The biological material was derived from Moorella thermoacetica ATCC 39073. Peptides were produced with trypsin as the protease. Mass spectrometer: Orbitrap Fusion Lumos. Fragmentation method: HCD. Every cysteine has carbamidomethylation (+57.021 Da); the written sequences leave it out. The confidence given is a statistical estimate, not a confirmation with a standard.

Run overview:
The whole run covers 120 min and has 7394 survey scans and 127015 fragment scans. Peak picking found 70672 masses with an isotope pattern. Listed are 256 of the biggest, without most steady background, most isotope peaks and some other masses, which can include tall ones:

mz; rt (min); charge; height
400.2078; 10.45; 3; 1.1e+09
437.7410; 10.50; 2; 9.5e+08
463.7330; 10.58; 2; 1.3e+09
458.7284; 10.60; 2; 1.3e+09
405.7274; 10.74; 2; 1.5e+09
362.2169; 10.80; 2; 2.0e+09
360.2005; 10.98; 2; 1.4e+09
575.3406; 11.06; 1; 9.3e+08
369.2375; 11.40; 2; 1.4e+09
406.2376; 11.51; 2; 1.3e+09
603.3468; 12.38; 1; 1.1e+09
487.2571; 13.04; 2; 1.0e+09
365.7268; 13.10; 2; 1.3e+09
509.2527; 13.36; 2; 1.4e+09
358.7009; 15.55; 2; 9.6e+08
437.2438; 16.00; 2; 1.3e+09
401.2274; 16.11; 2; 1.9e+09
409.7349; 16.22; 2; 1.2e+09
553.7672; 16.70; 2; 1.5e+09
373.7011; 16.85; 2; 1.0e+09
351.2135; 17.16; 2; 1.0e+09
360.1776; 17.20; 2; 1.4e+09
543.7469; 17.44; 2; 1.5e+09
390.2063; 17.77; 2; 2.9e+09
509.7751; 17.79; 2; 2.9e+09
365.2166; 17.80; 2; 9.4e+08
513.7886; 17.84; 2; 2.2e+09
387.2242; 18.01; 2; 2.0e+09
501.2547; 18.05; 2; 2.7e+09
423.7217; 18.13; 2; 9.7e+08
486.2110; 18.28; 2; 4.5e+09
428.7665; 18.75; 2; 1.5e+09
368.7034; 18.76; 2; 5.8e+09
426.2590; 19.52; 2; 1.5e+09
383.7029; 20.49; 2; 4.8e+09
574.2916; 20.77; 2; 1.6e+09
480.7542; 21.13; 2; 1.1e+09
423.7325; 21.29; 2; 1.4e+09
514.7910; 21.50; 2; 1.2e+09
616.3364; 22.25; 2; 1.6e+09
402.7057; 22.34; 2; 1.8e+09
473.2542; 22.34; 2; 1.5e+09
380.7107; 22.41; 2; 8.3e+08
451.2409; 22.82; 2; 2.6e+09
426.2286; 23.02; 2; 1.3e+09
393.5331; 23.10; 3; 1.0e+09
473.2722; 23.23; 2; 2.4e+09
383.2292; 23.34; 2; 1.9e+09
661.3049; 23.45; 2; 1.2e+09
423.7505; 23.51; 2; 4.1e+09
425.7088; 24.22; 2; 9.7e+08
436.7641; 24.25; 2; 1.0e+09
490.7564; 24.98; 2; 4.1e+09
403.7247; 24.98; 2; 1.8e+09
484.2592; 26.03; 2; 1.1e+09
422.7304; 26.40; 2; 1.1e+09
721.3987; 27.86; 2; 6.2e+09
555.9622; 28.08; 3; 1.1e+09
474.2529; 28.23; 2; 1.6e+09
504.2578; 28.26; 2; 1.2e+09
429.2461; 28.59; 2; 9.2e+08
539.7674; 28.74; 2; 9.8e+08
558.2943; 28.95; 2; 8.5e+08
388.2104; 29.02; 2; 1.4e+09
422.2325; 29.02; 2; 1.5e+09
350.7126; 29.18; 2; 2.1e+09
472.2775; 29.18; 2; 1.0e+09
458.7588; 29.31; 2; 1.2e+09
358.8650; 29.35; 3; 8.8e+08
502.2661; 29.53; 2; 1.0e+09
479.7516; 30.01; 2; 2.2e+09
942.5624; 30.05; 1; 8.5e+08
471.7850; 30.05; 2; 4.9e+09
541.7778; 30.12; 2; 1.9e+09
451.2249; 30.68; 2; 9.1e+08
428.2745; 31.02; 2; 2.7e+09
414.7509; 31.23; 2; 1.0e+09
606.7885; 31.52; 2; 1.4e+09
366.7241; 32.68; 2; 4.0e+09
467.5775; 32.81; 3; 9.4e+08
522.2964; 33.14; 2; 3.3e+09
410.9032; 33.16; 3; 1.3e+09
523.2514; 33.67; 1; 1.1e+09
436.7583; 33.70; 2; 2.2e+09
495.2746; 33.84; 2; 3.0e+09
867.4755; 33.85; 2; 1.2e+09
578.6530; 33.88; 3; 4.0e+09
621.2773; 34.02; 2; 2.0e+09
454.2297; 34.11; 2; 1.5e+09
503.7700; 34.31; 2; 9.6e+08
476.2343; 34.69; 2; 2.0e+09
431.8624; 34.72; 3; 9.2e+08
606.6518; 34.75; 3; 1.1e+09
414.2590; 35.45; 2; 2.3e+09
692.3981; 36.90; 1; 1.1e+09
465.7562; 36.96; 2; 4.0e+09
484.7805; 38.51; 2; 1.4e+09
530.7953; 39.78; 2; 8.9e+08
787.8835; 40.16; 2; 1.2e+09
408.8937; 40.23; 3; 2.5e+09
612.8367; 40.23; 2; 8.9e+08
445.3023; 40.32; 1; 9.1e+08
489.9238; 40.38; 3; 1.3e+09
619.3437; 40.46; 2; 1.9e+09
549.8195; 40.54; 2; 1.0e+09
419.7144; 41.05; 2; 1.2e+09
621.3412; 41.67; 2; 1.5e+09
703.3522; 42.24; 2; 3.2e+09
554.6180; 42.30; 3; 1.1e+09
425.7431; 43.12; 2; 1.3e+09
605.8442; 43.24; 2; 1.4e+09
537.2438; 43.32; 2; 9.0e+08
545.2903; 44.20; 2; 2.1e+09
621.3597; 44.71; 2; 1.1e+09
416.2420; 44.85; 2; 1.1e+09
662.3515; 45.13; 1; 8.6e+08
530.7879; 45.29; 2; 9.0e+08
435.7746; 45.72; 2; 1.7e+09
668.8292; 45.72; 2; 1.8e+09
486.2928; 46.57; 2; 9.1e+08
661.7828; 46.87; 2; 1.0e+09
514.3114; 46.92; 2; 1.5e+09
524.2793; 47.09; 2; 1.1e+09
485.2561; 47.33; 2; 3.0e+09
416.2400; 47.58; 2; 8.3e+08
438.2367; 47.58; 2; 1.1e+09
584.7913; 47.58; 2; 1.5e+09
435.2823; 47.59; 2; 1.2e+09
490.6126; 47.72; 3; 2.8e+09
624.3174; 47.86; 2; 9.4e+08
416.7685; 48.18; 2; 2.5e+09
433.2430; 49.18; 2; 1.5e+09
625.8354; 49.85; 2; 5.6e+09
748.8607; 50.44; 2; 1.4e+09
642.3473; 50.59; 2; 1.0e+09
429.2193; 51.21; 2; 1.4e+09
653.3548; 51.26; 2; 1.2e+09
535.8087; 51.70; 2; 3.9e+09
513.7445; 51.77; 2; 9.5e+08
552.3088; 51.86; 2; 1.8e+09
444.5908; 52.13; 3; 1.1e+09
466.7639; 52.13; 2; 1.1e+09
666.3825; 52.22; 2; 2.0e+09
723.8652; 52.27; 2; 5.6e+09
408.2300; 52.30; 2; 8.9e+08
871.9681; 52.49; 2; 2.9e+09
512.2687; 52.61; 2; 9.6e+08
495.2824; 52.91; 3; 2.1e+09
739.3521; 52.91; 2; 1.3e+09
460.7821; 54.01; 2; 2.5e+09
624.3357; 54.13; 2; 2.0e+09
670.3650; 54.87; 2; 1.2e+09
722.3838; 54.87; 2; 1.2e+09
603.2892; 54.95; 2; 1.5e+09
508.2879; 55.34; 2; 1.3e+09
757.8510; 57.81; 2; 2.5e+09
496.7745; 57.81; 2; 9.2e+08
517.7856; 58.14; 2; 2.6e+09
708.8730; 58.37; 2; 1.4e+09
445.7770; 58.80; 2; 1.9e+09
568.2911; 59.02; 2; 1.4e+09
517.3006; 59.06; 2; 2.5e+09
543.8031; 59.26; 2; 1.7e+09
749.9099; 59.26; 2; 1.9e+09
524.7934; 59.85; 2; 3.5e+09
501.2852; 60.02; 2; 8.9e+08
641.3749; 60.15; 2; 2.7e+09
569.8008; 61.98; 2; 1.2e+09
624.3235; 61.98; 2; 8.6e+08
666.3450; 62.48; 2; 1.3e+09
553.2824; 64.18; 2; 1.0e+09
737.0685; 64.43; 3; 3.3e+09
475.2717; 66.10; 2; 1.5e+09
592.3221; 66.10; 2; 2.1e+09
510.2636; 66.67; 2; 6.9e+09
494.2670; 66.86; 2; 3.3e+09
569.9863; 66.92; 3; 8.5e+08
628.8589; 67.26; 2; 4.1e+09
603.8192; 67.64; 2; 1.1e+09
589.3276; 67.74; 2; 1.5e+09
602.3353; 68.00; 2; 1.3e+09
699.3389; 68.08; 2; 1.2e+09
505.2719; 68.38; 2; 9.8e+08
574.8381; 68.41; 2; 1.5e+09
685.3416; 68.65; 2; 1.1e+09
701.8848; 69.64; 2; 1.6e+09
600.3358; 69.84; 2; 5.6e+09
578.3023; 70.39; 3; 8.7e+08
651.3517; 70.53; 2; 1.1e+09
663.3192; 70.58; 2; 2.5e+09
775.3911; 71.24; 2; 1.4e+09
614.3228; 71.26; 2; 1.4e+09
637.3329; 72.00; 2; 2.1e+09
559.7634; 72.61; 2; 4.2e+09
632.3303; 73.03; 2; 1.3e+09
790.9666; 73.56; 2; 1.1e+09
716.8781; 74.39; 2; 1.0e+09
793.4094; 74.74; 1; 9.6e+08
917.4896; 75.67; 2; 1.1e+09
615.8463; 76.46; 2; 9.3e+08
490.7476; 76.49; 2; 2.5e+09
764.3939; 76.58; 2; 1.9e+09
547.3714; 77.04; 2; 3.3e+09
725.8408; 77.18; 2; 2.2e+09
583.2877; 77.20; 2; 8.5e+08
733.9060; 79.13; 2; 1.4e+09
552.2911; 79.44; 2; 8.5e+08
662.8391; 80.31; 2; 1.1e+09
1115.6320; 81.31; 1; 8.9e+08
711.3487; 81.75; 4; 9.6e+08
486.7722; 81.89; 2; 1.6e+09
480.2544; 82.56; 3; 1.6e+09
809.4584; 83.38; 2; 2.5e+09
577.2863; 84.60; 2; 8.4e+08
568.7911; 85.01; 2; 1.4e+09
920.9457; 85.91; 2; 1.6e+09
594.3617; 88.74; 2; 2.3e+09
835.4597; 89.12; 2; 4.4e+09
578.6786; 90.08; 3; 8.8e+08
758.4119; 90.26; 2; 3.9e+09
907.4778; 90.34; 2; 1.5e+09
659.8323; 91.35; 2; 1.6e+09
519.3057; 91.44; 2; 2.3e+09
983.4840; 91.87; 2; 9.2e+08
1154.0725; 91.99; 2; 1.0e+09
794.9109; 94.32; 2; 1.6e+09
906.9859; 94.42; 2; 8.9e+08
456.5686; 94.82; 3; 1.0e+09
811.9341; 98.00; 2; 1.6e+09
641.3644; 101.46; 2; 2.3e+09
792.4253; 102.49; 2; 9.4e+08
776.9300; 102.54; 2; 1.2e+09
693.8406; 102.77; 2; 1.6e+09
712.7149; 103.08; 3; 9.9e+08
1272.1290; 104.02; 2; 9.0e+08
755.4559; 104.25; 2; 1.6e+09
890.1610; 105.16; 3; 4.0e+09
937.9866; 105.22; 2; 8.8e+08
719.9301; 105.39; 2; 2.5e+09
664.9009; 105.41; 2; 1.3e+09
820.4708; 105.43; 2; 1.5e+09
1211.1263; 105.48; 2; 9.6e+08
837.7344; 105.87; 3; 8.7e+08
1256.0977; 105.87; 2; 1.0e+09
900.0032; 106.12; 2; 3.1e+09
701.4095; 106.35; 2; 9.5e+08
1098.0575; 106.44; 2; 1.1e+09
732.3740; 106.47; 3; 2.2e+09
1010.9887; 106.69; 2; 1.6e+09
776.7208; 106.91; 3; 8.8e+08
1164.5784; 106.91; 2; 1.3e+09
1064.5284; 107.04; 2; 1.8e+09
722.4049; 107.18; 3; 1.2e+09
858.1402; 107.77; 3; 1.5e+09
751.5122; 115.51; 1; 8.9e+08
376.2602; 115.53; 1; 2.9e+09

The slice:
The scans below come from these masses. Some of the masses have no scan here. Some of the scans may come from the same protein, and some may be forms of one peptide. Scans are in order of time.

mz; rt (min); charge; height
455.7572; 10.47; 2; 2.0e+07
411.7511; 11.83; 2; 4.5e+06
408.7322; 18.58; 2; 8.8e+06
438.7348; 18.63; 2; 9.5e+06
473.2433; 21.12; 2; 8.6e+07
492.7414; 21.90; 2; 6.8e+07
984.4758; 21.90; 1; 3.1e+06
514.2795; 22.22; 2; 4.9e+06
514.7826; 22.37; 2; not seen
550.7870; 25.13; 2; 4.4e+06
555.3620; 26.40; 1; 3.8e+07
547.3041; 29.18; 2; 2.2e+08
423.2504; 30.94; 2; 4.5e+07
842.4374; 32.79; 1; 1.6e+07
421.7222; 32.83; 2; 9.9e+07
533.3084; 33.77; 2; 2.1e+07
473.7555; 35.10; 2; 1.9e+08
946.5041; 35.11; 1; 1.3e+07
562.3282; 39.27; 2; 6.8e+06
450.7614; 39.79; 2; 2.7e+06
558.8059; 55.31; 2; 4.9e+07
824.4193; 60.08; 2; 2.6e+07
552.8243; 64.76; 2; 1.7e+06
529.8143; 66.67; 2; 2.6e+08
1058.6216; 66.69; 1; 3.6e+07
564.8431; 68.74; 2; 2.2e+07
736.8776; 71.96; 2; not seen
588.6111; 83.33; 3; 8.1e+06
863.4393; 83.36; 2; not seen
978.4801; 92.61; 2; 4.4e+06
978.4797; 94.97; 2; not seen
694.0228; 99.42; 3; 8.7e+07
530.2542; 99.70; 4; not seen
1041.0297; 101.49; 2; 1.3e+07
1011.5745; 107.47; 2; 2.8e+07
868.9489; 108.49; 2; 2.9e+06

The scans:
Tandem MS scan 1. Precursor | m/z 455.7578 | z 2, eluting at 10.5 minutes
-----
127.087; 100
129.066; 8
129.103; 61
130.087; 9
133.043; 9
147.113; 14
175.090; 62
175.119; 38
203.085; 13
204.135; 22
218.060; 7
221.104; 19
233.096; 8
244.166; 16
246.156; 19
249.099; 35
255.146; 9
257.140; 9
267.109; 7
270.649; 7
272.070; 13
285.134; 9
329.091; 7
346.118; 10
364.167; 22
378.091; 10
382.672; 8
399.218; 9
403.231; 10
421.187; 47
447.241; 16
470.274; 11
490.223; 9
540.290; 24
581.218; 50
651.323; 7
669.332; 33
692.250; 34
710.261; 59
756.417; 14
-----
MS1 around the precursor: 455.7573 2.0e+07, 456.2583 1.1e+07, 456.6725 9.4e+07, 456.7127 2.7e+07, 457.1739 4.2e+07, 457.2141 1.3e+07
Fragment assignments: 175.119 is y1 +R | 403.231 is y3 +ID | 540.290 is y4 +H | 270.649 is y4++ | 669.332 is y5 +E | 399.218 is y6++ +K | 651.323 is y5-H2O
Putative IDs: {"LKEHIDR": "99%"}
Probably mixed in: AMECGCGK (2+), giving 147.113 is y1 | 203.085 is b2 | 204.135 is y2 | 364.167 is y3 | 421.187 is y4 | 581.218 is y5 | 710.261 is y6

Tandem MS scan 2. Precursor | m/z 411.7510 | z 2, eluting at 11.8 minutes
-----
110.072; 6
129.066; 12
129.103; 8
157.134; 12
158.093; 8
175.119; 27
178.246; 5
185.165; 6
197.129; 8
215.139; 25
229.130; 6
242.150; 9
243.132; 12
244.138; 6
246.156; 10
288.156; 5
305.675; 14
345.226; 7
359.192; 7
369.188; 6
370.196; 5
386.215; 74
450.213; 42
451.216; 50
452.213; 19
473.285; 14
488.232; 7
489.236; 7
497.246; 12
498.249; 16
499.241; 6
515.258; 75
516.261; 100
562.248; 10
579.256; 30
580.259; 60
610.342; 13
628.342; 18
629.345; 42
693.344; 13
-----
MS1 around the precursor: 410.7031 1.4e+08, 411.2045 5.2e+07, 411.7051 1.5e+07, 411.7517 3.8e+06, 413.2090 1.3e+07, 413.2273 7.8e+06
Fragment assignments: 175.119 is y1 +R | 345.226 is y3 +LG | 473.285 is y4 +Q | 610.342 is y5 +H | 305.675 is y5++ | 158.093 is y1-NH3 | 185.165 is a2 | 110.072 is imm H
Putative IDs: {"LVHQLGR": "90%"}

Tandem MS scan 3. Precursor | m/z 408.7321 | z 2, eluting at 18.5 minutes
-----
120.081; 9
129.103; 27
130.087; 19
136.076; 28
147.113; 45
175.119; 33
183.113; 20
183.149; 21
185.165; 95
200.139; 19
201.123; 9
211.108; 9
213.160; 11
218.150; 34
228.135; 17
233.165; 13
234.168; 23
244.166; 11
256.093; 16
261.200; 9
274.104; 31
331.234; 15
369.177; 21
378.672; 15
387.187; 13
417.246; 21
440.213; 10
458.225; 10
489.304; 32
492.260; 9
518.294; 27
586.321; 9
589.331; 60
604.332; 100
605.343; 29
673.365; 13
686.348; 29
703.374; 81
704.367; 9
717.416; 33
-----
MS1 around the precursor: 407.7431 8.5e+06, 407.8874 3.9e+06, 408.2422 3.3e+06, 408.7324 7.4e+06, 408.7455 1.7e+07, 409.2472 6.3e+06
Fragment assignments: 175.119 is y1 +R | 417.246 is y3 +LE | 518.294 is y4 +T | 589.331 is y5 +A | 703.374 is y6 +N | 228.135 is b2 +IN | 686.348 is y6-NH3 | 211.108 is b2-NH3 | 200.139 is a2
Putative IDs: {"INATLER": "99%"}

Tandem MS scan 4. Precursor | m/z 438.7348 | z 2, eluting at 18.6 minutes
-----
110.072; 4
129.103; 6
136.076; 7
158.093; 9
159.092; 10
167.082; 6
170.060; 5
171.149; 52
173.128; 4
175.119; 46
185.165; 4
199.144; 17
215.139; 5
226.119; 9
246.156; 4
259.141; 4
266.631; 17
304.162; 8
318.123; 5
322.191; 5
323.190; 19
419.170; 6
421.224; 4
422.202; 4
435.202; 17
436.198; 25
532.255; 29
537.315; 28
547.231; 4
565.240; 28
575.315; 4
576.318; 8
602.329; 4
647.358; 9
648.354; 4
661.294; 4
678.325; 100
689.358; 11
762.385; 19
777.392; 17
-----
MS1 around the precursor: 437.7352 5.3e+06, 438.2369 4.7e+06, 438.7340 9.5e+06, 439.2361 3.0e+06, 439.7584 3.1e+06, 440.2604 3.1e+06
Fragment assignments: 175.119 is y1 +R | 436.198 is y3 +TC | 565.240 is y4 +E | 678.325 is y5 +L | 777.392 is y6 +V | 199.144 is b2 +VV | 158.093 is y1-NH3 | 318.123 is y2-NH3 | 419.170 is y3-NH3 | 547.231 is y4-H2O | 661.294 is y5-NH3 | 171.149 is a2
Putative IDs: {"VVLETCR": "99%"}

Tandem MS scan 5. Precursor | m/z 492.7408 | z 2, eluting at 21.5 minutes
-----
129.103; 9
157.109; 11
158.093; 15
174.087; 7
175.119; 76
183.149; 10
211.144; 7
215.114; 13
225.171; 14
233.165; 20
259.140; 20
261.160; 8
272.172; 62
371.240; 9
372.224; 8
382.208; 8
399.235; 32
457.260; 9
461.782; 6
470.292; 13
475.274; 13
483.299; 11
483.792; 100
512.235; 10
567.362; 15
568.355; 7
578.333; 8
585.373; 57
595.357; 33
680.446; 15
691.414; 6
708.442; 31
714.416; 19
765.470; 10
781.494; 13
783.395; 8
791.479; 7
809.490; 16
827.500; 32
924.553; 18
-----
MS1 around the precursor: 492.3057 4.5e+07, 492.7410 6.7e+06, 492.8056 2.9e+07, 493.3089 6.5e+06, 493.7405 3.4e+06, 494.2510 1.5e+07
Fragment assignments: 175.119 is y1 +R | 272.172 is y2 +P | 783.395 is y7 | 157.109 is y1-H2O | 158.093 is y1-NH3 | 174.087 is a2 | 512.235 is internal-PDALD
Putative IDs: {"NSPDALDPR": "90%"}
Probably mixed in: RLEPVLTR (2+), giving 399.235 is b3 | 585.373 is y5 | 595.357 is b5 | 708.442 is b6 | 714.416 is y6 | 809.490 is b7 | 827.500 is y7

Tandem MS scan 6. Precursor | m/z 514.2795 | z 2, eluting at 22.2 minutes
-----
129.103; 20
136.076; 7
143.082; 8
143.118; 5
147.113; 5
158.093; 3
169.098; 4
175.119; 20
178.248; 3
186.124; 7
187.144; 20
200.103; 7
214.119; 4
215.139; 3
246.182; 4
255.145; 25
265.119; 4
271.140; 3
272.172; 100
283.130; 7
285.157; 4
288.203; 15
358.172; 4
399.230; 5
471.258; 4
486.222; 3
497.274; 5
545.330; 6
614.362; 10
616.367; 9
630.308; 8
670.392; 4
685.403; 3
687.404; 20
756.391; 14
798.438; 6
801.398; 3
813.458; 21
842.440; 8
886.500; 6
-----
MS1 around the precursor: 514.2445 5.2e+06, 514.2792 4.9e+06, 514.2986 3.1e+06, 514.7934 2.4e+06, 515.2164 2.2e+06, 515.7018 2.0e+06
Fragment assignments: 175.119 is y1 +R | 272.172 is y2 +P | 670.392 is y6 | 842.440 is y8 +GD | 186.124 is b2 +GK | 358.172 is b4 +GD | 471.258 is b5 +L | 756.391 is b8 +GLD | 158.093 is y1-NH3 | 255.145 is y2-NH3 | 169.098 is b2-NH3
Putative IDs: {"GKGDLGLDPR": "99%"}
Probably mixed in: AAAQAAGLEVK (2+), giving 143.082 is b2 | 147.113 is y1 | 214.119 is b3 | 246.182 is y2 | 545.330 is y5 | 616.367 is y6 | 687.404 is y7 | 886.500 is y9

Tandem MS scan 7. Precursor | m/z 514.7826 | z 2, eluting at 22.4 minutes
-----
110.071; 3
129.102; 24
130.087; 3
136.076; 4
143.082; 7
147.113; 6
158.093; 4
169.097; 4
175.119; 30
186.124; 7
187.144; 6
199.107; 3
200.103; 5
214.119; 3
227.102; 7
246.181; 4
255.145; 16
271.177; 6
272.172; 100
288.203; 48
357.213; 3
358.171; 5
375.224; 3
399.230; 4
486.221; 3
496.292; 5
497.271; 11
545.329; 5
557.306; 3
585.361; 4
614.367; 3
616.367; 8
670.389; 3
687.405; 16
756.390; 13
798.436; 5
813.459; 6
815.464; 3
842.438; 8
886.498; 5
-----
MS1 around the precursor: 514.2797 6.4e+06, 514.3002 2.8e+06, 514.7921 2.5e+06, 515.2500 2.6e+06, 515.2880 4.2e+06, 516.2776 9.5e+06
Fragment assignments: 175.119 is y1 +R | 272.172 is y2 +P | 557.306 is y5 +GLD | 670.389 is y6 +L | 842.438 is y8 +GD | 186.124 is b2 +GK | 358.171 is b4 +GD | 756.390 is b8 | 158.093 is y1-NH3 | 255.145 is y2-NH3 | 169.097 is b2-NH3
Putative IDs: {"GKGDLGLDPR via the M+1 peak": "99%"}

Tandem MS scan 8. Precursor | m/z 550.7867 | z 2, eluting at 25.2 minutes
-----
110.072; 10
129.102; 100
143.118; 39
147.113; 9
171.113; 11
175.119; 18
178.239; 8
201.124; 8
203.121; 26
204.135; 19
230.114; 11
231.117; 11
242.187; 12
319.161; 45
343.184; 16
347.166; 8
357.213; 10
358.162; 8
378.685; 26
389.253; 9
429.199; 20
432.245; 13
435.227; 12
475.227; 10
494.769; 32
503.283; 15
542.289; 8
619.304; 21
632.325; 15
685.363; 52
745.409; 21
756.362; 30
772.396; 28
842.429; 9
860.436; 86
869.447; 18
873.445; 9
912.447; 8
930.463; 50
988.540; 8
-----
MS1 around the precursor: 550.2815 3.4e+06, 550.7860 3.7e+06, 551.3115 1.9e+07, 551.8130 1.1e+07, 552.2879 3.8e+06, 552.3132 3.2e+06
Fragment assignments: 175.119 is y1 +R | 347.166 is y3 +GD | 475.227 is y4 +Q | 685.363 is y6 +PI | 343.184 is y6++ | 772.396 is y7 +S | 873.445 is y8 +T | 930.463 is y9 +G | 171.113 is b2 +GI | 912.447 is y9-H2O | 143.118 is a2
Putative IDs: {"GIGTSPIQGDR": "99%"}

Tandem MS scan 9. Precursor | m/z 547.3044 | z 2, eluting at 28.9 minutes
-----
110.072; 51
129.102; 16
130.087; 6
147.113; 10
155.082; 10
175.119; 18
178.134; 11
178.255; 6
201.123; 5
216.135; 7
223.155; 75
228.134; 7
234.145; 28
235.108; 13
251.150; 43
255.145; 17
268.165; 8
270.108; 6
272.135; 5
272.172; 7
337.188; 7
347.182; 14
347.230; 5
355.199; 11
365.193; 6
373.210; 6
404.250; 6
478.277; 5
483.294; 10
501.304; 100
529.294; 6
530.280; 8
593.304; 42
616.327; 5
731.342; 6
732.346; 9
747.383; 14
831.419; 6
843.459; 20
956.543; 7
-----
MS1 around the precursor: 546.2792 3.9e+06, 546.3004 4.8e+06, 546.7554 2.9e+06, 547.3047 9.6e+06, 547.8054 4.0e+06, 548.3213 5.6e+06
Fragment assignments: 147.113 is y1 +K | 234.145 is y2 +S | 347.230 is y3 +L | 404.250 is y4 +G | 501.304 is y5 +P | 616.327 is y6 +D | 843.459 is y8 +NL | 956.543 is y9 +I | 251.150 is b2 +HI | 365.193 is b3 +N | 478.277 is b4 +L | 593.304 is b5 +D | 747.383 is b7 +PG | 129.102 is y1-H2O | 130.087 is y1-NH3 | 216.135 is y2-H2O | 483.294 is y5-H2O | 347.182 is b3-H2O | 223.155 is a2 | 155.082 is internal-PG | 201.123 is internal-LS | 228.134 is internal-IN | 268.165 is internal-PGL | 270.108 is internal-DPG | 355.199 is internal-PGLS | 110.072 is imm H
Putative IDs: {"HINLDPGLSK": "99%"}

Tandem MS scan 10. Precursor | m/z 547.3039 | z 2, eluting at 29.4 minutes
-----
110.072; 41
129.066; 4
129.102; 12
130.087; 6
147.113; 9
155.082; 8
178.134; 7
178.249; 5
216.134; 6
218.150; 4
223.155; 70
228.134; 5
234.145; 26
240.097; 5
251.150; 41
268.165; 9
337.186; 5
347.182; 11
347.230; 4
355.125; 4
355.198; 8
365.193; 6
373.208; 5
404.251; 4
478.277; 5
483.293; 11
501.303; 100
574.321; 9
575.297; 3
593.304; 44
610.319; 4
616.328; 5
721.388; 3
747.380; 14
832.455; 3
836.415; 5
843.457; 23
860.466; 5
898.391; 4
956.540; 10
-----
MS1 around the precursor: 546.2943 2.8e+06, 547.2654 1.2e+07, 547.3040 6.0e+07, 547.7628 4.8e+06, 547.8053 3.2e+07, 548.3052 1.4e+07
The same precursor as scan 9 and at about the same time. Shared peaks include that scan's y1, y2, y3, y4, y5, y6, y8 and y9.
Fragment assignments: 147.113 is y1 +K | 234.145 is y2 +S | 347.230 is y3 +L | 404.251 is y4 +G | 501.303 is y5 +P | 616.328 is y6 +D | 843.457 is y8 +NL | 956.540 is y9 +I | 251.150 is b2 +HI | 365.193 is b3 +N | 478.277 is b4 +L | 593.304 is b5 +D | 747.380 is b7 +PG | 860.466 is b8 +L | 129.102 is y1-H2O | 130.087 is y1-NH3 | 216.134 is y2-H2O | 483.293 is y5-H2O | 347.182 is b3-H2O | 575.297 is b5-H2O | 223.155 is a2 | 155.082 is internal-PG | 228.134 is internal-IN | 268.165 is internal-PGL | 355.198 is internal-PGLS | 110.072 is imm H
Putative IDs: {"HINLDPGLSK": "99%"}

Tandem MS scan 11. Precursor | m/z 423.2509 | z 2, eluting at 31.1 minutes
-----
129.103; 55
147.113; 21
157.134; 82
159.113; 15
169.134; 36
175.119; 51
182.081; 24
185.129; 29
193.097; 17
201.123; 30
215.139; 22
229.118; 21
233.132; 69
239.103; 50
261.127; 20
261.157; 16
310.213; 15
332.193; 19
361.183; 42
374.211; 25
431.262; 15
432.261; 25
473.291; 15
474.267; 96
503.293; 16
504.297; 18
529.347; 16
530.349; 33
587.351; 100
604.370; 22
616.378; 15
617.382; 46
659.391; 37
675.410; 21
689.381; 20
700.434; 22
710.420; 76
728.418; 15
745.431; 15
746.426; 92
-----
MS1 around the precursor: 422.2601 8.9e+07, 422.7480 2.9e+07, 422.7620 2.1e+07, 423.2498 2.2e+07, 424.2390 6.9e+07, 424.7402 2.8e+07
Fragment assignments: 175.119 is y1 +R | 432.261 is y4 +GSL | 503.293 is y5 +A | 616.378 is y6 +L | 229.118 is b2 +VE | 201.123 is a2 | 504.297 is y5 13C | 617.382 is y6 13C
Putative IDs: {"VELAGSLR via the M+1 peak": "85%", "none of these": "15%"}

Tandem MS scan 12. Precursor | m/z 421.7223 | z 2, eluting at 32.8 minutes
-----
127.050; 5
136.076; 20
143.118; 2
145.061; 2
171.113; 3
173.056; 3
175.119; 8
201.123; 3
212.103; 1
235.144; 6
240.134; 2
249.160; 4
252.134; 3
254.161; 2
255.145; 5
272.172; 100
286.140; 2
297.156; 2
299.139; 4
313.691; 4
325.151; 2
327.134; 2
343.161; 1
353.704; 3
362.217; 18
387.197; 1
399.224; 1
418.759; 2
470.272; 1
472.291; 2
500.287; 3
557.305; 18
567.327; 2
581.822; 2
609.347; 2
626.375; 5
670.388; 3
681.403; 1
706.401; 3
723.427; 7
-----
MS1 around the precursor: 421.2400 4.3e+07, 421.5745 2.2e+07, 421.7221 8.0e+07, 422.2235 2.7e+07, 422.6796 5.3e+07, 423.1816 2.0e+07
Against scan 6, the neutral mass is about 185.11 Da lighter. Recurring here: that scan's y1, y2 and y6. Shifted by that mass: scan 6's b4 to 173.056 (b2 here), b5 to 286.140 (b3 here).
Fragment assignments: 175.119 is y1 +R | 272.172 is y2 +P | 387.197 is y3 +D | 500.287 is y4 +L | 557.305 is y5 +G | 670.388 is y6 +L | 173.056 is b2 +GD | 286.140 is b3 +L | 343.161 is b4 +G | 254.161 is y2-H2O | 255.145 is y2-NH3 | 325.151 is b4-H2O | 145.061 is a2 | 143.118 is internal-LG-CO | 171.113 is internal-LG | 399.224 is internal-DLGL
Putative IDs: {"GDLGLDPR": "99%"}

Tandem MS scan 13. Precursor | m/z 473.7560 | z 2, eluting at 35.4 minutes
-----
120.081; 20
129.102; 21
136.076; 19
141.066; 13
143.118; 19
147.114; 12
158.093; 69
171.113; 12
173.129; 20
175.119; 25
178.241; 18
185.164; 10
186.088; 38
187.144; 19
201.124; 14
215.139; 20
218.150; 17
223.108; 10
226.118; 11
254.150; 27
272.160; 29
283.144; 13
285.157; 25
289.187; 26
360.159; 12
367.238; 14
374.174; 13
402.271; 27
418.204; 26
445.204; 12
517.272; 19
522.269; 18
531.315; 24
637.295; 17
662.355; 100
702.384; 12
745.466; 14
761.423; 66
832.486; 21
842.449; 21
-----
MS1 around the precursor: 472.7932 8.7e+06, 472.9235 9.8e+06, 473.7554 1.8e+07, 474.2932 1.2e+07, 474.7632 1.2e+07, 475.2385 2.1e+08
Fragment assignments: 147.114 is y1 +K | 218.150 is y2 +A | 289.187 is y3 +A | 402.271 is y4 +L | 531.315 is y5 +E | 662.355 is y6 +M | 761.423 is y7 +V | 186.088 is b2 +NA | 285.157 is b3 +V | 129.102 is y1-H2O | 201.124 is y2-NH3 | 272.160 is y3-NH3 | 158.093 is a2 | 143.118 is internal-AV-CO | 171.113 is internal-AV | 360.159 is internal-VME | 374.174 is internal-MEL
Putative IDs: {"NAVMELAAK": "99%"}

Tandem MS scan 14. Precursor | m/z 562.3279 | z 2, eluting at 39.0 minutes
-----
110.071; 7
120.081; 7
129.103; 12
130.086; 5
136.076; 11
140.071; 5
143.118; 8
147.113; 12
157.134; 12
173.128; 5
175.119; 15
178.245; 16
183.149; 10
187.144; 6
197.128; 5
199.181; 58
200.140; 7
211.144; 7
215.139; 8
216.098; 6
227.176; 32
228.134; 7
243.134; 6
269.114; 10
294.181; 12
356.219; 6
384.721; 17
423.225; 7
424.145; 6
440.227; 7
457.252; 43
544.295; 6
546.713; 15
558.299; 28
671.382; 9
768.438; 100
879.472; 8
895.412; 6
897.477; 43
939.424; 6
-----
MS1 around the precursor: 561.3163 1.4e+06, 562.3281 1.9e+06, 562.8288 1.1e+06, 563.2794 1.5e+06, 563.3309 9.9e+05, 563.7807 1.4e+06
Fragment assignments: 175.119 is y1 +R | 457.252 is y4 +PGQ | 558.299 is y5 +T | 671.382 is y6 +I | 768.438 is y7 +P | 384.721 is y7++ | 897.477 is y8 +E | 227.176 is b2 +LI | 356.219 is b3 +E | 440.227 is y4-NH3 | 879.472 is y8-H2O | 199.181 is a2 | 183.149 is internal-PI-CO | 187.144 is internal-IT-CO | 197.128 is internal-IT-H2O | 211.144 is internal-PI | 215.139 is internal-IT | 243.134 is internal-IE
Putative IDs: {"LIEPITPGQR": "99%"}

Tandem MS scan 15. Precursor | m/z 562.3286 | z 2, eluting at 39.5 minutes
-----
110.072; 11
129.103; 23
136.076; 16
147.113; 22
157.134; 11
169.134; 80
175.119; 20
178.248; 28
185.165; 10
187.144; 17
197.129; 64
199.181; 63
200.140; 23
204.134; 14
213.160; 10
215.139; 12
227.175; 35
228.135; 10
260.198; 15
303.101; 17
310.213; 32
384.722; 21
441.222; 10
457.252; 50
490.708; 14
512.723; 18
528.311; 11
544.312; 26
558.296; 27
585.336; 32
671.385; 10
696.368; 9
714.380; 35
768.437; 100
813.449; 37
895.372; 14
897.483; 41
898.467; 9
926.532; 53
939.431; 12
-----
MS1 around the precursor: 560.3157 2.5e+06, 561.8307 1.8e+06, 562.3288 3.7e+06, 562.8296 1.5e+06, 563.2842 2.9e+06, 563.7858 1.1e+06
The same precursor as scan 14. Shared peaks include scan 14's b2, y1, y4, y5, y6, y7, y7++ and y8.
Fragment assignments: 175.119 is y1 +R | 457.252 is y4 +PGQ | 558.296 is y5 +T | 671.385 is y6 +I | 768.437 is y7 +P | 384.722 is y7++ | 897.483 is y8 +E | 227.175 is b2 +LI | 199.181 is a2
Putative IDs: {"LIEPITPGQR": "99%"}

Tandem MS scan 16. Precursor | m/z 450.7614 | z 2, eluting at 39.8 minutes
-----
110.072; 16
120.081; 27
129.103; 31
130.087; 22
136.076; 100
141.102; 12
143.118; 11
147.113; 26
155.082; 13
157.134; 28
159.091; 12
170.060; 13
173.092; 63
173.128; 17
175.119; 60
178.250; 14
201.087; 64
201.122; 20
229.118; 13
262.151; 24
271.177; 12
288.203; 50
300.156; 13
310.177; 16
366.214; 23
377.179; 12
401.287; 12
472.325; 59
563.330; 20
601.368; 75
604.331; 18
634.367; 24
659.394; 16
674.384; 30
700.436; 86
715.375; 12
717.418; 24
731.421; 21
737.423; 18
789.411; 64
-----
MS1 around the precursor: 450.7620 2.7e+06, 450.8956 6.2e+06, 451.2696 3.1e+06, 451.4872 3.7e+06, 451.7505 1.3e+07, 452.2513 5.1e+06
Fragment assignments: 175.119 is y1 +R | 288.203 is y2 +L | 401.287 is y3 +I | 472.325 is y4 +A | 601.368 is y5 +E | 700.436 is y6 +V | 201.087 is b2 +AE | 300.156 is b3 +V | 271.177 is y2-NH3 | 173.092 is a2 | 201.122 is internal-EV-CO | 229.118 is internal-EV
Putative IDs: {"AEVEAILR": "99%"}

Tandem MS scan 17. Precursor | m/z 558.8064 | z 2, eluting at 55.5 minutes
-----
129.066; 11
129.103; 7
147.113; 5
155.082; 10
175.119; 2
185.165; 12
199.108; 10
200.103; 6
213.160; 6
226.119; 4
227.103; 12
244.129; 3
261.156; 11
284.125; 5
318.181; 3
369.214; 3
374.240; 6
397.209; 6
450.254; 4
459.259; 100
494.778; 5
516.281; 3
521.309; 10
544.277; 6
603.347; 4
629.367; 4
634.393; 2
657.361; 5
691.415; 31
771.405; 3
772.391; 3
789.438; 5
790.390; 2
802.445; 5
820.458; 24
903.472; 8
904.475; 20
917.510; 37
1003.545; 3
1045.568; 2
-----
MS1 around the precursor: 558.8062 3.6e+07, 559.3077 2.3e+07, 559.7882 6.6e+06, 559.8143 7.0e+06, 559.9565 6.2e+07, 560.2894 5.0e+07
Fragment assignments: 147.113 is y1 +K | 261.156 is y2 +N | 374.240 is y3 +L | 521.309 is y4 +F | 634.393 is y5 +L | 691.415 is y6 +G | 820.458 is y7 +E | 917.510 is y8 +P | 459.259 is y8++ | 494.778 is y9++ +A | 1045.568 is y10 +G | 129.066 is b2 +AG | 200.103 is b3 +A | 129.103 is y1-H2O | 244.129 is y2-NH3 | 802.445 is y7-H2O | 450.254 is y8-H2O++ | 199.108 is internal-PE-CO | 226.119 is internal-GAP | 227.103 is internal-PE | 284.125 is internal-PEG | 318.181 is internal-GLF | 397.209 is internal-PEGL | 544.277 is internal-PEGLF | 657.361 is internal-PEGLFL
Putative IDs: {"AGAPEGLFLNK": "99%"}

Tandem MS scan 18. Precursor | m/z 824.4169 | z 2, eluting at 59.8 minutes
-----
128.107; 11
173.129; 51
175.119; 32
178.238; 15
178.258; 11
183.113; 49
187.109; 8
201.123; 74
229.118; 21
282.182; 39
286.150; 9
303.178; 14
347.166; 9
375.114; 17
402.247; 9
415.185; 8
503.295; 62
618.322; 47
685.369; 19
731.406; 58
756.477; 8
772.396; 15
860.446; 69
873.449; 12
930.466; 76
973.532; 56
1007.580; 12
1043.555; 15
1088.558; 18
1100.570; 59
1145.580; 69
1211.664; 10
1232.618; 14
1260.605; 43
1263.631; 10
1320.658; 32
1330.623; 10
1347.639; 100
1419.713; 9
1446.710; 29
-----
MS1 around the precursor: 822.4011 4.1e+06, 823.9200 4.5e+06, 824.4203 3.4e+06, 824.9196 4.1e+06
Relative to scan 8, the neutral mass is about 547.26 Da heavier. Recurring here: that scan's y1, y3, y6, y7, y8 and y9.
Fragment assignments: 175.119 is y1 +R | 347.166 is y3 +GD | 685.369 is y6 +PIQ | 772.396 is y7 +S | 873.449 is y8 +T | 930.466 is y9 +G | 1043.555 is y10 +I | 1100.570 is y11 +G | 1263.631 is y12 +Y | 1320.658 is y13 +G | 1419.713 is y14 +V | 229.118 is b2 +EV | 201.123 is a2
Putative IDs: {"EVVGYGIGTSPIQGDR": "90%"}

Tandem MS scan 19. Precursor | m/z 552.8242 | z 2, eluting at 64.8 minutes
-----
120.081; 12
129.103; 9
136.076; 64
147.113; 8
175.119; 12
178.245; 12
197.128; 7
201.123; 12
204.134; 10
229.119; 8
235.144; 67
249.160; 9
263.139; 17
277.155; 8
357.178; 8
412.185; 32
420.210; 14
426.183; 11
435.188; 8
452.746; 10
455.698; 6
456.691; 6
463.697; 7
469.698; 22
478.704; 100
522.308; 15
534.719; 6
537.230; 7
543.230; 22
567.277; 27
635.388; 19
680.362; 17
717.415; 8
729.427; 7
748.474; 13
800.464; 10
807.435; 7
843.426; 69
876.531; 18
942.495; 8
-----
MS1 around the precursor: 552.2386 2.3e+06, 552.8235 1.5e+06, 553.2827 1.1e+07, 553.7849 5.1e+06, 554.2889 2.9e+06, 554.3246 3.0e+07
Fragment assignments: 175.119 is y1 +R | 522.308 is y4 +FTV | 635.388 is y5 +I | 748.474 is y6 +I | 876.531 is y7 +Q | 229.119 is b2 +VE | 357.178 is b3 +Q | 201.123 is a2 | 120.081 is imm F
Putative IDs: {"VEQIIFTVR": "99%"}
Probably mixed in: YVYLFSEGK (2+), giving 147.113 is y1 | 204.134 is y2 | 263.139 is b2 | 420.210 is y4 | 567.277 is y5 | 680.362 is y6 | 843.426 is y7 | 942.495 is y8

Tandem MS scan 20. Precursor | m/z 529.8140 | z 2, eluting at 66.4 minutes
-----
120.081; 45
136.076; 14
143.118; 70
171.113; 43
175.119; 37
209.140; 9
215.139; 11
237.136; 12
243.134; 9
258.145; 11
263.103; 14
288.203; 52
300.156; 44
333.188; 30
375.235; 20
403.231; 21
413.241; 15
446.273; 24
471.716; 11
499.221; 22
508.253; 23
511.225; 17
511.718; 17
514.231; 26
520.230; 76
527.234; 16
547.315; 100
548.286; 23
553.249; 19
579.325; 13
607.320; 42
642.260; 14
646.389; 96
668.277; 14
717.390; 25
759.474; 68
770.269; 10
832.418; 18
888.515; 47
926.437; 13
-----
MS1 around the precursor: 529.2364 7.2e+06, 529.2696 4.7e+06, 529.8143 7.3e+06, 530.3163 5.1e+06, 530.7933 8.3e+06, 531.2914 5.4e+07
Fragment assignments: 175.119 is y1 +R | 333.188 is y3 +GT | 446.273 is y4 +L | 547.315 is y5 +T | 646.389 is y6 +V | 759.474 is y7 +L | 888.515 is y8 +E | 171.113 is b2 +GL | 300.156 is b3 +E | 413.241 is b4 +L | 143.118 is a2 | 215.139 is internal-TL | 243.134 is internal-LE
Putative IDs: {"GLELVTLGTR": "99%"}

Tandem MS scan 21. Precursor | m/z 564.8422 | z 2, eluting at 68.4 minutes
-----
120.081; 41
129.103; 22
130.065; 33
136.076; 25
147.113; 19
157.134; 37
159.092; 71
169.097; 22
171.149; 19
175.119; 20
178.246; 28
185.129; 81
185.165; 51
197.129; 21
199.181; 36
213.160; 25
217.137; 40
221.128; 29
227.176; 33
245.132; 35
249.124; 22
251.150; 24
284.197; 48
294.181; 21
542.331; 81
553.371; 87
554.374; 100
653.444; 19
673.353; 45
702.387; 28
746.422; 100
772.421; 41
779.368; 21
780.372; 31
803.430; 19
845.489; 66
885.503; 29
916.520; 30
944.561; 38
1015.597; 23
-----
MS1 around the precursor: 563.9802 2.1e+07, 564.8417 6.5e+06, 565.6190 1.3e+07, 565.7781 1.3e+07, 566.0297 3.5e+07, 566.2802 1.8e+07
Fragment assignments: 147.113 is y1 +K | 542.331 is y5 | 746.422 is y7 +GF | 845.489 is y8 +V | 944.561 is y9 +V | 1015.597 is y10 +A | 185.129 is b2 +IA | 284.197 is b3 +V | 129.103 is y1-H2O | 157.134 is a2 | 120.081 is imm F
Putative IDs: {"IAVVGFPIANK": "75%", "LAVVGFPIANK": "20%"}
Leucine and isoleucine cannot be told apart here.

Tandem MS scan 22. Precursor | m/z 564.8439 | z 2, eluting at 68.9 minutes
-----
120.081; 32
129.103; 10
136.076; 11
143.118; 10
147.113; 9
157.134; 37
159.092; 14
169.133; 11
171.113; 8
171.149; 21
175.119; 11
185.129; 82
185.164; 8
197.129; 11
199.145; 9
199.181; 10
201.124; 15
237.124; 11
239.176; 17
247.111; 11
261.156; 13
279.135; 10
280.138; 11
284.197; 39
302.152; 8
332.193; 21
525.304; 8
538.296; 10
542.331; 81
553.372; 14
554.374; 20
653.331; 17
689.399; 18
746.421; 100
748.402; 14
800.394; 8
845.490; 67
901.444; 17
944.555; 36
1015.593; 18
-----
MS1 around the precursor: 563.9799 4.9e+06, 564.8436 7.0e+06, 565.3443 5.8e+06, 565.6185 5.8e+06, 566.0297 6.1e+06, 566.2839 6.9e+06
Fragment assignments: 147.113 is y1 +K | 261.156 is y2 +N | 332.193 is y3 +A | 542.331 is y5 +PI | 689.399 is y6 +F | 746.421 is y7 +G | 845.490 is y8 +V | 944.555 is y9 +V | 1015.593 is y10 +A | 185.129 is b2 +IA | 284.197 is b3 +V | 129.103 is y1-H2O | 525.304 is y5-NH3 | 157.134 is a2 | 143.118 is internal-AV-CO | 171.113 is internal-AV | 171.149 is internal-VV-CO | 199.145 is internal-VV | 302.152 is internal-GFP | 120.081 is imm F
Putative IDs: {"IAVVGFPIANK": "75%", "LAVVGFPIANK": "20%"}
Leucine and isoleucine cannot be told apart here.

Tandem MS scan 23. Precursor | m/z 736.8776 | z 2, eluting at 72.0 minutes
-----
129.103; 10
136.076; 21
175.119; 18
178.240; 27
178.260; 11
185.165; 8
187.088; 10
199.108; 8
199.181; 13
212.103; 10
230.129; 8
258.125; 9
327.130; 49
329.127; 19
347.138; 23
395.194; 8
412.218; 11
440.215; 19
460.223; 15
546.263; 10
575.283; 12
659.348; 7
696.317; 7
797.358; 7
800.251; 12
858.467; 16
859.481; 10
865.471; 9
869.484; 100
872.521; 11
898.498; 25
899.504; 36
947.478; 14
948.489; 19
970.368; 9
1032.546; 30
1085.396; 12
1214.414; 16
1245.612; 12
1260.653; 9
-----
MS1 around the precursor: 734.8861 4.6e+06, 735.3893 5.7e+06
Fragment assignments: 175.119 is y1 +R | 546.263 is y5 | 659.348 is y6 +L | 869.484 is y8 +PL | 1032.546 is y9 +Y | 1260.653 is y11 +DL | 212.103 is b2 +PN | 327.130 is b3 +D | 440.215 is b4 +L | 412.218 is a4 | 136.076 is imm Y
Putative IDs: {"PNDLYPLLGQGER via the M+1 peak": "90%"}

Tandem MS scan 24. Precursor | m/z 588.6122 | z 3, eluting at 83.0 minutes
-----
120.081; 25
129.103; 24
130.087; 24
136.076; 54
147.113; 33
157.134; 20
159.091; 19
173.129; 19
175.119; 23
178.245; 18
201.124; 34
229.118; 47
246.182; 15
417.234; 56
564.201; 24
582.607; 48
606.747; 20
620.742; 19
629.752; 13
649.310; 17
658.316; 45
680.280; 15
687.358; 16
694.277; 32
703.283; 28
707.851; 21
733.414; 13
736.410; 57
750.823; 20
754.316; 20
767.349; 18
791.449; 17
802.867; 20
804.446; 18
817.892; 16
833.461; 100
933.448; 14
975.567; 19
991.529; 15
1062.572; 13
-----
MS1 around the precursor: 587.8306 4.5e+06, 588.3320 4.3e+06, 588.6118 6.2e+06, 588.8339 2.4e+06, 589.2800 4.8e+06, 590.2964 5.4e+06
Fragment assignments: 147.113 is y1 +K | 246.182 is y2 +V | 658.316 is y12++ | 707.851 is y13++ +V | 817.892 is y15++ +GY | 129.103 is y1-H2O | 130.087 is y1-NH3 | 649.310 is y12-H2O++ | 582.607 is prec-H2O+++ | 120.081 is imm F | 136.076 is imm Y
Putative IDs: {"EGYVAEATGDNIFIVK + a calcium ion in place of two protons (+37.947 Da) (site open)": "40%", "none of these": "60%"}

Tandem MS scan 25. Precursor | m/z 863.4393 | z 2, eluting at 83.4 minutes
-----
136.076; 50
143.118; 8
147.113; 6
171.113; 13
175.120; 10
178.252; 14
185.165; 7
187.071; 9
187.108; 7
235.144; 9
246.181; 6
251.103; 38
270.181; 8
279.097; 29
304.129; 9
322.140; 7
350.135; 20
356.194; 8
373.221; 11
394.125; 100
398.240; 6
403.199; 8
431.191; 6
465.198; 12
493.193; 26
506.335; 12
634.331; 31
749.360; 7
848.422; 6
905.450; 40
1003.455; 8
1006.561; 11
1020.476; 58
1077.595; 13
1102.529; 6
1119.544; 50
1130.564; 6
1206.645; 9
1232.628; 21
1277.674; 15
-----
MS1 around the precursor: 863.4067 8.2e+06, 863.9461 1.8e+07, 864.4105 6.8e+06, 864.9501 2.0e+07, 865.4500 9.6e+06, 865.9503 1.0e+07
Fragment assignments: 147.113 is y1 +K | 246.181 is y2 +V | 506.335 is y4 +FI | 1006.561 is y9 | 1077.595 is y10 +A | 1206.645 is y11 +E | 1277.674 is y12 +A | 187.071 is b2 +EG | 350.135 is b3 +Y | 431.191 is b4-H2O | 322.140 is a3 | 136.076 is imm Y
Putative IDs: {"EGYVAEATGDNIFIVK": "99%"}
Probably mixed in: DYDVIVDGVDNFPTR (2+), giving 175.120 is y1 | 279.097 is b2 | 373.221 is y3 | 394.125 is b3 | 493.193 is b4 | 634.331 is y5 | 749.360 is y6 | 848.422 is y7 | 905.450 is y8 | 1020.476 is y9 | 1119.544 is y10 | 1232.628 is y11

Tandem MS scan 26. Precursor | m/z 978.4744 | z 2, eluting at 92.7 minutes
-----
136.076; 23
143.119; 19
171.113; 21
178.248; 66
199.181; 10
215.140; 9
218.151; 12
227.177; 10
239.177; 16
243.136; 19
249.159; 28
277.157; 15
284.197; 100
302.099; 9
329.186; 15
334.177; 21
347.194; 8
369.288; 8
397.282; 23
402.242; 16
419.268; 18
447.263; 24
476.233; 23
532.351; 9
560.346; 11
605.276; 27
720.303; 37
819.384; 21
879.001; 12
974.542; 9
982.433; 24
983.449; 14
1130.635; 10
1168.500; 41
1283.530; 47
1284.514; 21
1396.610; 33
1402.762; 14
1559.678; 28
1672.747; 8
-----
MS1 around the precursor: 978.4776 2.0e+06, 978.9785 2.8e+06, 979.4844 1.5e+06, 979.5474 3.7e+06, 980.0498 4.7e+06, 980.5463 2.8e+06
Fragment assignments: 218.151 is y2 +AK | 347.194 is y3 +E | 476.233 is y4 +E | 605.276 is y5 +E | 720.303 is y6 +D | 819.384 is y7 +V | 982.433 is y8 +Y | 1168.500 is y10 +GE | 1283.530 is y11 +D | 1396.610 is y12 +L | 1559.678 is y13 +Y | 1672.747 is y14 +I | 171.113 is b2 +GL | 284.197 is b3 +I | 397.282 is b4 +I | 560.346 is b5 +Y | 329.186 is y3-H2O | 143.119 is a2 | 369.288 is a4 | 532.351 is a5 | 199.181 is internal-LI-CO | 227.177 is internal-LI | 249.159 is internal-IY-CO | 277.157 is internal-IY | 302.099 is internal-DGE | 136.076 is imm Y
Putative IDs: {"GLIIYLDGEYVDEEEAK": "99%"}

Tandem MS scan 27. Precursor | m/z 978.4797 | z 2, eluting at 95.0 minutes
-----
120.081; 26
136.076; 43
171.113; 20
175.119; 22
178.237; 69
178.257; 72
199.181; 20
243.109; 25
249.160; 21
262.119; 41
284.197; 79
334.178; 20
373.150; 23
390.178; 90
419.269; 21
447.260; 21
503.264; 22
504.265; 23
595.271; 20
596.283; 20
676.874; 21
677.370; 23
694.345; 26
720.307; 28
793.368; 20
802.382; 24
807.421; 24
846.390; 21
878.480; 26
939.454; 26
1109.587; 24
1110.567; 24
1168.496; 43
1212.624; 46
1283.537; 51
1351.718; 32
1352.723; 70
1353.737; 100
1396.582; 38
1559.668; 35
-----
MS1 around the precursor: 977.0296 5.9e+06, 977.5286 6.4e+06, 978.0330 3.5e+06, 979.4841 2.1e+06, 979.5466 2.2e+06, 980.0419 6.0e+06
The same precursor as scan 26, but 2 min later. The peaks in common include scan 26's b2, b3, y6, y10, y11 and y13.
Fragment assignments: 720.307 is y6 | 1168.496 is y10 | 1283.537 is y11 +D | 1559.668 is y13 +YL | 171.113 is b2 +GL | 284.197 is b3 +I | 136.076 is imm Y
Putative IDs: {"GLIIYLDGEYVDEEEAK": "90%"}

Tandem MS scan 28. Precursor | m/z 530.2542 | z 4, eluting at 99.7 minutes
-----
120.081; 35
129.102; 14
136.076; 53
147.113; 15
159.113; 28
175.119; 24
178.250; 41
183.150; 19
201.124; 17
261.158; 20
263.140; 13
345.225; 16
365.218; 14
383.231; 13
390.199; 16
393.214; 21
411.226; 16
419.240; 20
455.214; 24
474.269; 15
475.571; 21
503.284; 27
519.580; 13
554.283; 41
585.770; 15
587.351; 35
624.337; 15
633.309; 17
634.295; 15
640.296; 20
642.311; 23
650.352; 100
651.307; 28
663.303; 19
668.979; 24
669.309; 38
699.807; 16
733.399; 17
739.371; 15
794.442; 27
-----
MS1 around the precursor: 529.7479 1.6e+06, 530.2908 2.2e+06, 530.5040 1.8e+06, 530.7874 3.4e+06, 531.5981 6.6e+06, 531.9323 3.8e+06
Fragment assignments: 175.119 is y1 +R | 345.225 is y3 +GI | 474.269 is y4 +E | 519.580 is y14+++ | 668.979 is y18+++ | 201.124 is b2 +LS | 699.807 is b13++ | 120.081 is imm F | 136.076 is imm Y | 669.309 is y18+++ 13C
Putative IDs: {"LSVFDHGVLYGDGVFEGIR and a calcium ion in place of two protons (+37.947 Da), position not fixed by the fragments": "40%", "none of these": "60%"}

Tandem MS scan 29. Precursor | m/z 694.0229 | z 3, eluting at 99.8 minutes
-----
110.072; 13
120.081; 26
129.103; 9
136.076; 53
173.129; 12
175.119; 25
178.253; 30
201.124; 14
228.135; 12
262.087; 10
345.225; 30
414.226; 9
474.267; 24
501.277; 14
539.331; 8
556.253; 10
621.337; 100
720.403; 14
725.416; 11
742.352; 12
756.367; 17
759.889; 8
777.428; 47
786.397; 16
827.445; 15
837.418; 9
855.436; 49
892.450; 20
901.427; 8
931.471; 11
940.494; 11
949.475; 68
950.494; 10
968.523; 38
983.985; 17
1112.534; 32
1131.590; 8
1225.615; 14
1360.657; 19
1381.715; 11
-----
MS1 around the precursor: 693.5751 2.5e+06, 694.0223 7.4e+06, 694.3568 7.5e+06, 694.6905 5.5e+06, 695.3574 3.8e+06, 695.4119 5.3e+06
Fragment assignments: 175.119 is y1 +R | 345.225 is y3 +GI | 474.267 is y4 +E | 621.337 is y5 +F | 720.403 is y6 +V | 777.428 is y7 +G | 892.450 is y8 +D | 949.475 is y9 +G | 1112.534 is y10 +Y | 1225.615 is y11 +L | 1381.715 is y13 +GV | 759.889 is y14++ +H | 983.985 is y18++ | 201.124 is b2 +LS | 756.367 is b7 | 855.436 is b8 +V | 968.523 is b9 +L | 1131.590 is b10 +Y | 1360.657 is b13 +GDG | 931.471 is y9-H2O | 837.418 is b8-H2O | 173.129 is a2 | 827.445 is a8 | 110.072 is imm H | 120.081 is imm F | 136.076 is imm Y
Putative IDs: {"LSVFDHGVLYGDGVFEGIR": "99%"}

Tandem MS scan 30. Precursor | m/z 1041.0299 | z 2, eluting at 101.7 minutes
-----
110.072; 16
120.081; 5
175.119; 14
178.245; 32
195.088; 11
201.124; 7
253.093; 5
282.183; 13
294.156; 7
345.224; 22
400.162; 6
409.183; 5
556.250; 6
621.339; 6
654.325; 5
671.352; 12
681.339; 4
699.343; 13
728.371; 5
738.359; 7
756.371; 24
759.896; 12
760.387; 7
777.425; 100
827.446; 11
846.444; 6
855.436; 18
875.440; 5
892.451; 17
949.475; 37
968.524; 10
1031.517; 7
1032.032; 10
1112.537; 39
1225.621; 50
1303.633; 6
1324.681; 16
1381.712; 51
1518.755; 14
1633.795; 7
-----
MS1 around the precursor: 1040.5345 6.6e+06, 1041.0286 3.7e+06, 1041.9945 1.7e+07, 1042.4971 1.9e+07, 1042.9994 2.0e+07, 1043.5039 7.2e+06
Fragment assignments: 175.119 is y1 +R | 345.224 is y3 +GI | 621.339 is y5 +FE | 777.425 is y7 +GV | 892.451 is y8 +D | 949.475 is y9 +G | 1112.537 is y10 +Y | 1225.621 is y11 +L | 1324.681 is y12 +V | 1381.712 is y13 +G | 1518.755 is y14 +H | 759.896 is y14++ | 1633.795 is y15 +D | 201.124 is b2 +LS | 699.343 is b6 | 756.371 is b7 +G | 855.436 is b8 +V | 968.524 is b9 +L | 1303.633 is b12 +YGD | 282.183 is b3-H2O | 681.339 is b6-H2O | 738.359 is b7-H2O | 671.352 is a6 | 728.371 is a7 | 827.446 is a8 | 1031.517 is prec-H2O++ | 195.088 is internal-HG | 253.093 is internal-DH | 294.156 is internal-HGV | 400.162 is internal-FDH | 409.183 is internal-DHGV | 110.072 is imm H | 120.081 is imm F
Putative IDs: {"LSVFDHGVLYGDGVFEGIR via the M+1 peak": "99%"}

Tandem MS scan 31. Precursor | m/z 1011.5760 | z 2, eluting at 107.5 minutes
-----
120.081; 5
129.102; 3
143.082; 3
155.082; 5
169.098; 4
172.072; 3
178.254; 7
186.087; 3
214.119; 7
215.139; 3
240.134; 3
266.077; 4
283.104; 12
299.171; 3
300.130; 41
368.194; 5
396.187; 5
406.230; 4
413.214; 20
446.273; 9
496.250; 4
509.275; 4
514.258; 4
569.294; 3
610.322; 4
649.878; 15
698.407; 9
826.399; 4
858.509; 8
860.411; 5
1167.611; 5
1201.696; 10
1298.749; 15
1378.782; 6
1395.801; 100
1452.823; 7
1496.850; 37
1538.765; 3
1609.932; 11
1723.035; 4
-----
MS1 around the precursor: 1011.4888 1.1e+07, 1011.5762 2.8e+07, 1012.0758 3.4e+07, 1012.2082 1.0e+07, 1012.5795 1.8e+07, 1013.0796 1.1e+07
Fragment assignments: 446.273 is y4 | 858.509 is y8 | 1201.696 is y11 +PFV | 1298.749 is y12 +P | 649.878 is y12++ | 1395.801 is y13 +P | 698.407 is y13++ | 1496.850 is y14 +T | 1609.932 is y15 +I | 172.072 is b2 +NG | 300.130 is b3 +Q | 413.214 is b4 +L | 1378.782 is y13-NH3 | 283.104 is b3-NH3 | 396.187 is b4-NH3 | 509.275 is b5-NH3 | 610.322 is b6-NH3 | 186.087 is internal-GQ | 215.139 is internal-IT | 299.171 is internal-GQL | 120.081 is imm F
Putative IDs: {"NGQLITPPPFVGLLEGITR": "99%"}

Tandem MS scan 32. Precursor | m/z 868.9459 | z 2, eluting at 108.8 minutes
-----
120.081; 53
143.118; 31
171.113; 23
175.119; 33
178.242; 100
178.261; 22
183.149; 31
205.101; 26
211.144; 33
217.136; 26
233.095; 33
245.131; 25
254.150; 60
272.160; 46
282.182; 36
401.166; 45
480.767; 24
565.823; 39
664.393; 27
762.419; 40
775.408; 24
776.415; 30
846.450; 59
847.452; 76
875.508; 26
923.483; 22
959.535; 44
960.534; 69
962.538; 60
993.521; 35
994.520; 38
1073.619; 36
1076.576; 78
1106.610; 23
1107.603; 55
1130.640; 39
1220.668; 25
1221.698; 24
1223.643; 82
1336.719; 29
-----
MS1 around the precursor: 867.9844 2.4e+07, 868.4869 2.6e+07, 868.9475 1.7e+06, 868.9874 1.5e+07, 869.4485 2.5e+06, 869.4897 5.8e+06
Fragment assignments: 175.119 is y1 +R | 762.419 is y6 | 875.508 is y7 +L | 962.538 is y8 +S | 1076.576 is y9 +N | 1223.643 is y10 +F | 1336.719 is y11 +L | 401.166 is b4 | 120.081 is imm F
Putative IDs: {"N[Deamidated]GLDLFNSLMEIITR": "95%"}

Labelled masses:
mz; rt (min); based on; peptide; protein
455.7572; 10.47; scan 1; LKEHIDR; ilvE
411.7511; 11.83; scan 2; LVHQLGR; Putative transcriptional regulator (Q2RM53)
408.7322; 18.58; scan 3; INATLER; Putative transcriptional regulator (Q2RM53)
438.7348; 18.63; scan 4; VVLETCR; ilvE
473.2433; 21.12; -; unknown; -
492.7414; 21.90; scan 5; NSPDALDPR; ilvE
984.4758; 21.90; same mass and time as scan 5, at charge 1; NSPDALDPR; ilvE
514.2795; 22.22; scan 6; GKGDLGLDPR; ilvE
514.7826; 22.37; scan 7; GKGDLGLDPR via the M+1 peak; ilvE
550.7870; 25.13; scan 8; GIGTSPIQGDR; Putative transcriptional regulator (Q2RM53)
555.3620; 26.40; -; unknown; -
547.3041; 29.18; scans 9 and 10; HINLDPGLSK; ilvE
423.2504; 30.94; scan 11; VELAGSLR via the M+1 peak; 4Fe-4S ferredoxin, iron-sulfur binding protein (Q2RKB2)
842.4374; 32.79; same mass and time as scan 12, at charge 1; GDLGLDPR; ilvE
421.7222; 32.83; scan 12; GDLGLDPR; ilvE
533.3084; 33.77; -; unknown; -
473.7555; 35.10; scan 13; NAVMELAAK; ilvE
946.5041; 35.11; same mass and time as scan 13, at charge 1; NAVMELAAK; ilvE
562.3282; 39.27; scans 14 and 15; LIEPITPGQR; Subtilase family protein (Q2RLR3)
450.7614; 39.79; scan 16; AEVEAILR; Putative transcriptional regulator (Q2RM53)
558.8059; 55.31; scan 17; AGAPEGLFLNK; ilvE
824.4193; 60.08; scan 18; EVVGYGIGTSPIQGDR; Putative transcriptional regulator (Q2RM53)
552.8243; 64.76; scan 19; VEQIIFTVR; Subtilase family protein (Q2RLR3)
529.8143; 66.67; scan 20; GLELVTLGTR; ilvE
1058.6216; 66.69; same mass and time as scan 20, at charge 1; GLELVTLGTR; ilvE
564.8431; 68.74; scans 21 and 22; IAVVGFPIANK (I or L uncertain); Putative transcriptional regulator (Q2RM53)
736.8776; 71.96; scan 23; PNDLYPLLGQGER via the M+1 peak; Subtilase family protein (Q2RLR3)
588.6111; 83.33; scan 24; EGYVAEATGDNIFIVK, carrying a calcium ion in place of two protons (+37.947 Da) at an undetermined site (only a guess); ilvE, if the peptide is right
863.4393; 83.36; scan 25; EGYVAEATGDNIFIVK; ilvE
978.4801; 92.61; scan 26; GLIIYLDGEYVDEEEAK; ilvE
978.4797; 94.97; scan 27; GLIIYLDGEYVDEEEAK; ilvE
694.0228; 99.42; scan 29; LSVFDHGVLYGDGVFEGIR; ilvE
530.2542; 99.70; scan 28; LSVFDHGVLYGDGVFEGIR and a calcium ion in place of two protons (+37.947 Da), position not fixed by the fragments (only a guess); ilvE, if the peptide is right
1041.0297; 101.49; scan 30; LSVFDHGVLYGDGVFEGIR via the M+1 peak; ilvE
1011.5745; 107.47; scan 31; NGQLITPPPFVGLLEGITR; ilvE
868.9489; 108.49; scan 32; N[Deamidated]GLDLFNSLMEIITR; Putative transcriptional regulator (Q2RM53)

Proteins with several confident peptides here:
- Scans 1, 4, 5, 6, 7, 9, 10, 12, 13, 17, 20, 25, 26, 27, 29, 30 and 31: 13 peptides of Branched-chain-amino-acid aminotransferase (ilvE, Q2RG92). These scans cover residues 2-37, 46-52, 59-68, 74-80, 96-105, 130-139, 141-149 and 168-222 of its 292 residues. Scans 24 and 28 may belong here too.
- Scans 2, 3, 8, 16, 18, 21, 22 and 32: 7 peptides of Putative transcriptional regulator (Moth_0148, Q2RM53). These scans cover residues 16-22, 62-80, 103-117, 143-158 and 168-174 of its 175 residues.
- Scans 14, 15, 19 and 23: 3 peptides of Subtilase family protein (Moth_0292, Q2RLR3). These scans cover residues 2-24 and 61-69 of its 355 residues.